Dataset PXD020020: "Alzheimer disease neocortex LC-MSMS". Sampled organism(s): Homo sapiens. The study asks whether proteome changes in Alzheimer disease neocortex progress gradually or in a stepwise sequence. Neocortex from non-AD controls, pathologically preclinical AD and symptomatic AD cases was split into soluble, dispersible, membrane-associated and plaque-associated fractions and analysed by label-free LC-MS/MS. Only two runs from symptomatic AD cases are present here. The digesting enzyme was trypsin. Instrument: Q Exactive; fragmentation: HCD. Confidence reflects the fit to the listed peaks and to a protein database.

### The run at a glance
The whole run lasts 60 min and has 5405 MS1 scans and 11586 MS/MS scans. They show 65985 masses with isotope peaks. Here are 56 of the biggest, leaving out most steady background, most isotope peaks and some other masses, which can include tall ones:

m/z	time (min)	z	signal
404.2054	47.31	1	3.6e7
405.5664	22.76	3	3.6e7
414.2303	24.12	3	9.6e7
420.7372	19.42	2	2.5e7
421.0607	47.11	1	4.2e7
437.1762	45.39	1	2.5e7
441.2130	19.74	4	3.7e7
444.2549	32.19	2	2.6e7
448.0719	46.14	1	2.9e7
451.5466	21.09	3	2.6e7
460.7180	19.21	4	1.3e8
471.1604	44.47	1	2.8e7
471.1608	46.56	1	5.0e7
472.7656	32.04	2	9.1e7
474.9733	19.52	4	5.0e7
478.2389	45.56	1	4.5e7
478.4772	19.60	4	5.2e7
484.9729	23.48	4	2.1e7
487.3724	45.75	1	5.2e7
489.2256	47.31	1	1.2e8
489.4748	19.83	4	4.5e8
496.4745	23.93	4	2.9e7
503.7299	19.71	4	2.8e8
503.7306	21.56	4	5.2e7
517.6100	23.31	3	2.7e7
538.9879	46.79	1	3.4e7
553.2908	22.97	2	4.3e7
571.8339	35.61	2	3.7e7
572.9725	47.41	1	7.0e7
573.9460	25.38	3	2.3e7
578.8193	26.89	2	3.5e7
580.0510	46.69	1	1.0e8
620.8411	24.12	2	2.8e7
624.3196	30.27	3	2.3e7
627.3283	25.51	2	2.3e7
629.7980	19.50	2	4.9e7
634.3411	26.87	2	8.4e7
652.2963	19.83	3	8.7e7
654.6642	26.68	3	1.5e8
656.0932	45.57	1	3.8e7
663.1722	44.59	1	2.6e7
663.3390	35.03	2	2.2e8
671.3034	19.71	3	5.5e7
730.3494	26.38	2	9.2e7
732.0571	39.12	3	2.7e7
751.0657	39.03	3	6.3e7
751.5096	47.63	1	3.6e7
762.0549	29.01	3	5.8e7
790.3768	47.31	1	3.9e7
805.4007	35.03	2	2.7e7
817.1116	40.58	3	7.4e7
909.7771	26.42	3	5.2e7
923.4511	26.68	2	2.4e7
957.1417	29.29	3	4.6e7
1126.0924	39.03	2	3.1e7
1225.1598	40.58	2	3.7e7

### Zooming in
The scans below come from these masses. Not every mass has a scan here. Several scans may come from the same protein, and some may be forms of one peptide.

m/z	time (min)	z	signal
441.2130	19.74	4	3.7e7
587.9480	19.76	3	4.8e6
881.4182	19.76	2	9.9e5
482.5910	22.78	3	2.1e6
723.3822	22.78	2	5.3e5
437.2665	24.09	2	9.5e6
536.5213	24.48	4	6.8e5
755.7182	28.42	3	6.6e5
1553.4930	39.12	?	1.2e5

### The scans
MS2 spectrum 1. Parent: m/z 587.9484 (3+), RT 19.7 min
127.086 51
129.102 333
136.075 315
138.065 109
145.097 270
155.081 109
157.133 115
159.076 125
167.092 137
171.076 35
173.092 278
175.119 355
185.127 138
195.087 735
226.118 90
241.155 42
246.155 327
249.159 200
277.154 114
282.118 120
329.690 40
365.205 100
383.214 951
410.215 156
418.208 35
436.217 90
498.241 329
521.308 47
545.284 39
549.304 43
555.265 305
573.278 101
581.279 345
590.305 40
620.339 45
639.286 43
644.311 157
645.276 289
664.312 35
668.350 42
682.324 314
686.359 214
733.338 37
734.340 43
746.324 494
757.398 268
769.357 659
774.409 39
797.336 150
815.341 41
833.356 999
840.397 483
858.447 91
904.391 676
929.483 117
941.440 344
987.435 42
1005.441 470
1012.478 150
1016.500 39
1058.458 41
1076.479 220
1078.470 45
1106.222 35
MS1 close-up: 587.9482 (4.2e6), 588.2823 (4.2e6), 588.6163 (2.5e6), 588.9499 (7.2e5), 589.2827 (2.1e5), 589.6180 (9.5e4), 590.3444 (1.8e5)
Peptide candidates:
1. HGSKYLATASTM[+15.9949]DHAR	confident, 99%
Peak identities: 833.356 (y7), 383.214 (y3), 195.087 (b2), 904.391 (y8), 769.357 (y7-CH4SO), 746.324 (y6), 840.397 (y8-CH4SO), 1005.441 (y9), 175.119 (y1), 581.279 (y5-CH4SO), 941.440 (y9-CH4SO), 498.241 (y4), 246.155 (y2), 136.075 (immonium Y), 682.324 (y6-CH4SO), 555.265 (b5-H2O), 645.276 (y5), 173.092 (int AT), 145.097 (int AT-CO), 757.398 (b7), 1076.479 (y10), 686.359 (b6), 249.159 (int YL-CO), 410.215 (b4), 1012.478 (y10-CH4SO), 185.127 (int LA), 167.092 (a2), 159.076 (int AS), 282.118 (b3), 929.483 (b9), 157.133 (int LA-CO), 277.154 (int YL), 155.081 (int AT-H2O), 573.278 (b5), 365.205 (y3-H2O), 858.447 (b8), 436.217 (int GSKY), 668.350 (b6-H2O), 987.435 (y9-H2O), 815.341 (y7-H2O), 1058.458 (y10-H2O), 545.284 (a5)

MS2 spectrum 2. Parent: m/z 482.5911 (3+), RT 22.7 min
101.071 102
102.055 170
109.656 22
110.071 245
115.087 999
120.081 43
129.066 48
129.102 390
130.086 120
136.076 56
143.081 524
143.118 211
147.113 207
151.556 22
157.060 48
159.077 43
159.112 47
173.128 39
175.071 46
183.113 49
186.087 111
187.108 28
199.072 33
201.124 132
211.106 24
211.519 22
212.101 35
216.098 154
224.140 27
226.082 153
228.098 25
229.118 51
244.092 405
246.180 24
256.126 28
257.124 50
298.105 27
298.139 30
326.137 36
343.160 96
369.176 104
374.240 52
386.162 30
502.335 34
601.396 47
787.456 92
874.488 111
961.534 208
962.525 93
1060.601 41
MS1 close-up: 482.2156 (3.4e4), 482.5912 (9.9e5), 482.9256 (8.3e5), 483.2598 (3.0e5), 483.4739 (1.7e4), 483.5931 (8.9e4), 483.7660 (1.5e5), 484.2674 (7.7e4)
Peptide candidates:
1. AANEVSSADVKQVK	confident, 99%
Peak identities: 115.087 (a2), 143.081 (b2), 244.092 (int NE), 129.102 (y1-H2O), 961.534 (y9), 147.113 (y1), 102.055 (immonium E), 216.098 (int NE-CO), 226.082 (int NE-H2O), 201.124 (int EV-CO), 130.086 (y1-NH3), 874.488 (y8), 186.087 (int AN), 101.071 (immonium Q), 343.160 (int NEV), 787.456 (y7), 374.240 (y3), 229.118 (int EV), 257.124 (b3), 157.060 (int SS-H2O), 601.396 (y5), 159.112 (int VS-CO), 175.071 (int SS), 159.077 (int SA), 1060.601 (y10), 502.335 (y4), 386.162 (b4), 187.108 (int VS), 246.180 (y2), 211.106 (int EV-H2O)

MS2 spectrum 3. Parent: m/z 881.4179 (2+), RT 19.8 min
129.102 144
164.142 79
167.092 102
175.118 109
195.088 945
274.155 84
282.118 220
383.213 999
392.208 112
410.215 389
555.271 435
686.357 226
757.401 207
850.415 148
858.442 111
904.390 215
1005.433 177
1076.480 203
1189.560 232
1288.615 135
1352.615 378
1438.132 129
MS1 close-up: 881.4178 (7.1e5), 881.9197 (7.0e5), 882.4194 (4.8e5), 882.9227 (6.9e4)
The same neutral mass as scan 1, at another charge and at about the same time. The peaks in common include that scan's b6, b7, b8, y1, y3, y8, y9 and y10.
Peptide candidates:
1. HGSKYLATASTM[+15.9949]DHAR	confident, 99%
Peak identities: 383.213 (y3), 195.088 (b2), 555.271 (b5-H2O), 410.215 (b4), 1352.615 (y12), 1189.560 (y11), 686.357 (b6), 282.118 (b3), 904.390 (y8), 757.401 (b7), 1076.480 (y10), 1005.433 (y9), 1288.615 (y12-CH4SO), 392.208 (b4-H2O), 858.442 (b8), 175.118 (y1), 167.092 (a2)

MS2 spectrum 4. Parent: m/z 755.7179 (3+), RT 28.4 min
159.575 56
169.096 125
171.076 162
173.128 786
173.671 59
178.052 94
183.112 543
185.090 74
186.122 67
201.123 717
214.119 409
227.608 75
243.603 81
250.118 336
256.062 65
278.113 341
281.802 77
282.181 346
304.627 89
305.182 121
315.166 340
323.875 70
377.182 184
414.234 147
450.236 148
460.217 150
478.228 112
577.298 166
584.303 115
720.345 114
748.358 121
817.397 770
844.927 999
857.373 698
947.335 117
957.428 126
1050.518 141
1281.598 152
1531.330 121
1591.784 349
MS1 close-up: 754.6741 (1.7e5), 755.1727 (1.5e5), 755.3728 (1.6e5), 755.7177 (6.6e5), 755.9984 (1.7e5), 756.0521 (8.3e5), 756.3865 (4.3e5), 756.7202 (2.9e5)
Peptide candidates:
1. VTVNYPPTITESKSNEATTGR	fairly confident, 90%
Peak identities: 844.927 (y16²⁺), 173.128 (a2), 201.123 (b2), 183.112 (b2-H2O), 214.119 (int VN), 1591.784 (y15), 282.181 (b3-H2O), 278.113 (int NY), 315.166 (int TVN), 250.118 (int NY-CO), 377.182 (int VNY), 577.298 (b5), 414.234 (b4), 1050.518 (y10), 748.358 (y7), 478.228 (int TVNY), 186.122 (int VN-CO)

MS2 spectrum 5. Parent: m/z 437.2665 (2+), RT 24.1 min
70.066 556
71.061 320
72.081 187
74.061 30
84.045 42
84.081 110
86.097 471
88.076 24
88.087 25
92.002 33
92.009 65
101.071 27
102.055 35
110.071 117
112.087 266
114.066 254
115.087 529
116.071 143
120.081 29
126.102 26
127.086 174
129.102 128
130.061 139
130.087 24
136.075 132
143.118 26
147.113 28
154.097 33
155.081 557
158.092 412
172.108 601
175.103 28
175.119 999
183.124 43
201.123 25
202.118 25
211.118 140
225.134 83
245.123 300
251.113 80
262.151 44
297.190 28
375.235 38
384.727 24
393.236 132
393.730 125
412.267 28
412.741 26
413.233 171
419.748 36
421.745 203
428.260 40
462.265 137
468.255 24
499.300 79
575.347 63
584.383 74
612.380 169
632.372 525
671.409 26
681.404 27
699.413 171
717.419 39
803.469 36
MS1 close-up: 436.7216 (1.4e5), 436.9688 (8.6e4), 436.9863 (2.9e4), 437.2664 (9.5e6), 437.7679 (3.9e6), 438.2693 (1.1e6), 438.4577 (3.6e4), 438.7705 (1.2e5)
Peptide candidates:
1. GR[+28.0313]GLSLSR	fairly confident, 90%
Peak identities: 175.119 (y1), 632.372 (y6), 86.097 (immonium L/I), 158.092 (y1-NH3), 245.123 (y2-NH3), 112.087 (immonium R-NH3), 699.413 (b7), 612.380 (b6), 462.265 (y4), 225.134 (b2-NH3), 499.300 (b5), 584.383 (a6), 575.347 (y5), 262.151 (y2), 428.260 (precursor-H2O²⁺), 375.235 (y3), 412.267 (b4), 681.404 (b7-H2O)

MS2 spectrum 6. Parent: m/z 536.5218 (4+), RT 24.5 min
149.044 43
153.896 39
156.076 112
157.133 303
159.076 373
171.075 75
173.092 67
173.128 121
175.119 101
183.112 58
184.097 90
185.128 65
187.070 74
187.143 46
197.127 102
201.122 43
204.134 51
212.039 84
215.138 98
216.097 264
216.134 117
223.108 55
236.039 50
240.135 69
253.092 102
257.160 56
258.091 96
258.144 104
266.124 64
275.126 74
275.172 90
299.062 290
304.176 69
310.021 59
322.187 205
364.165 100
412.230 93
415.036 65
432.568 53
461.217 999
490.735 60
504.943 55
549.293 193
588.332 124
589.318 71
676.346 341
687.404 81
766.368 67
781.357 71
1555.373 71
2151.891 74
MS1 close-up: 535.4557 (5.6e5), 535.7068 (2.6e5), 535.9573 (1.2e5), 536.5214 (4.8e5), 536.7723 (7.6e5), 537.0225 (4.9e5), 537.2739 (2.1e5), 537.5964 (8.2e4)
Peptide candidates:
1. ALHN[+0.9840]AEC[+57.0215]QKTVTISKPC[+57.0215]GK	tentative, 60%
2. ALHNAEC[+57.0215]Q[+0.9840]KTVTISKPC[+57.0215]GK	doubtful, 25%
Peak identities (first sequence): 461.217 (y4), 676.346 (y6), 157.133 (a2), 322.187 (b3), 364.165 (y3), 589.318 (y5), 304.176 (b3-H2O), 185.128 (b2), 204.134 (y2)

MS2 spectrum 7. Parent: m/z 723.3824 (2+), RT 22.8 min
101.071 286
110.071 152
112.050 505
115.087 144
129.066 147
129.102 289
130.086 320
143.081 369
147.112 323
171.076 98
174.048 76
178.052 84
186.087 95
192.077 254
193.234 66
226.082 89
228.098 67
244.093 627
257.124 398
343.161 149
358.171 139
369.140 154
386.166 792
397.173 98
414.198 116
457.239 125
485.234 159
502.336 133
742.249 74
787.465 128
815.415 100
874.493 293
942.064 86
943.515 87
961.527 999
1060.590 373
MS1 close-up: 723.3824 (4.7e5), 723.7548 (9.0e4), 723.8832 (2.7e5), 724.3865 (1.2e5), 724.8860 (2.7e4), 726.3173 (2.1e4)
Same neutral mass as scan 2, in a different charge state and at about the same time. Shared peaks include scan 2's b3, b4, y1, y4, y7, y8, y9 and y10.
Peptide candidates:
1. AANEVSSADVKQVK	confident, 99%
Peak identities: 961.527 (y9), 386.166 (b4), 244.093 (int NE), 257.124 (b3), 1060.590 (y10), 143.081 (b2), 147.112 (y1), 130.086 (y1-NH3), 874.493 (y8), 129.102 (y1-H2O), 101.071 (immonium Q), 485.234 (b5), 369.140 (b4-NH3), 343.161 (int NEV), 115.087 (a2), 358.171 (a4), 502.336 (y4), 787.465 (y7), 457.239 (a5), 414.198 (int ANEV), 186.087 (int AN), 226.082 (int NE-H2O), 943.515 (y9-H2O)

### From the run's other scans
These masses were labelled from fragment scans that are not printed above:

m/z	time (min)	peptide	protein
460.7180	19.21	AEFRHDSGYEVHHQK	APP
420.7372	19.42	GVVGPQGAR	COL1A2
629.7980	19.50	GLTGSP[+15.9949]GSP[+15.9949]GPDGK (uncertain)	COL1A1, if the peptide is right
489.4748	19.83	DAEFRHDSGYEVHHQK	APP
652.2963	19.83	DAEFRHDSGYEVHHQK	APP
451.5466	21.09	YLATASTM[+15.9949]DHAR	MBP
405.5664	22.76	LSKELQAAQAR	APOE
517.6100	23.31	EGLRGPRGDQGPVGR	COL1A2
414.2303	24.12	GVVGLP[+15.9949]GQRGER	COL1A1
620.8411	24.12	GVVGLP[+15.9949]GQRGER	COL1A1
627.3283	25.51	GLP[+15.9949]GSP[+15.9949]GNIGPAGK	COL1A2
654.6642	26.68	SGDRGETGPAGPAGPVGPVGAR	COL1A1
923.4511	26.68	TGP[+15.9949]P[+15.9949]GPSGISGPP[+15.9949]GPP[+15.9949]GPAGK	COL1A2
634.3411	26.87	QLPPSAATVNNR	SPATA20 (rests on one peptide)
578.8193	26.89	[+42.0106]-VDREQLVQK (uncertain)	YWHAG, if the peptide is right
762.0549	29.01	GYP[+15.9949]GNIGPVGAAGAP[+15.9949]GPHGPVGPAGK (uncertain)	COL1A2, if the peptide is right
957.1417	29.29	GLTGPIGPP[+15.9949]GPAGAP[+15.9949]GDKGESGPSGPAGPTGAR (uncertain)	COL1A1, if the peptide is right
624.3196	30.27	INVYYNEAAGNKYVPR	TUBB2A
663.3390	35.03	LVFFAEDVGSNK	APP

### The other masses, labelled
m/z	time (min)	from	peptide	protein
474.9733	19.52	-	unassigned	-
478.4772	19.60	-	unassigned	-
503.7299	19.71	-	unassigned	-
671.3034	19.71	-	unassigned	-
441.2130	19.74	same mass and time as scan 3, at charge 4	HGSKYLATASTM[+15.9949]DHAR	MBP
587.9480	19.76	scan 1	HGSKYLATASTM[+15.9949]DHAR	MBP
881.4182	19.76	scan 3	HGSKYLATASTM[+15.9949]DHAR	MBP
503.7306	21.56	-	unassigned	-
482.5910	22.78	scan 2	AANEVSSADVKQVK	LSAMP
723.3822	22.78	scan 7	AANEVSSADVKQVK	LSAMP
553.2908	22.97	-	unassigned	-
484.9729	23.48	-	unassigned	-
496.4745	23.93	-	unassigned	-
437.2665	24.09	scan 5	GR[+28.0313]GLSLSR	MBP
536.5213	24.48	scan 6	ALHN[+0.9840]AEC[+57.0215]QKTVTISKPC[+57.0215]GK (uncertain)	PTN
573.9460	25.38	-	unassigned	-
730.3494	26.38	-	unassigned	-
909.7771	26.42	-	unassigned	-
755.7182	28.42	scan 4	VTVNYPPTITESKSNEATTGR	LSAMP
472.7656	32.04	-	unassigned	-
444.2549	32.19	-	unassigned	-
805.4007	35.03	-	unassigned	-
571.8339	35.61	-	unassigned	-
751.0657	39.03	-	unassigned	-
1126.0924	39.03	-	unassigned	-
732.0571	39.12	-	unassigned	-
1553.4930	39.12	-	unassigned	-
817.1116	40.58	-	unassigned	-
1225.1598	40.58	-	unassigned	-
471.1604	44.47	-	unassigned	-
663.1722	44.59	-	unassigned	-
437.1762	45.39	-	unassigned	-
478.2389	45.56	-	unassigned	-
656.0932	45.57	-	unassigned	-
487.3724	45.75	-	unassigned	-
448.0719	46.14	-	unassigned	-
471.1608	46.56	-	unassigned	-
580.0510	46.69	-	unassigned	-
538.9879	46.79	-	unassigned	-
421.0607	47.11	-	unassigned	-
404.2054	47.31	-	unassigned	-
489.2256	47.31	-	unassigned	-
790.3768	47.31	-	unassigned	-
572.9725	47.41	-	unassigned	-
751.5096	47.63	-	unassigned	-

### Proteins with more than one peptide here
- Scans 1, 3 and 5: 2 peptides of Myelin basic protein (MBP, P02686). These scans cover residues 144-159 and 240-247 of its 304 residues.
- Scans 2, 4 and 7: 2 peptides of Limbic system-associated membrane protein (LSAMP, Q13449). These scans cover residues 199-233 of its 338 residues.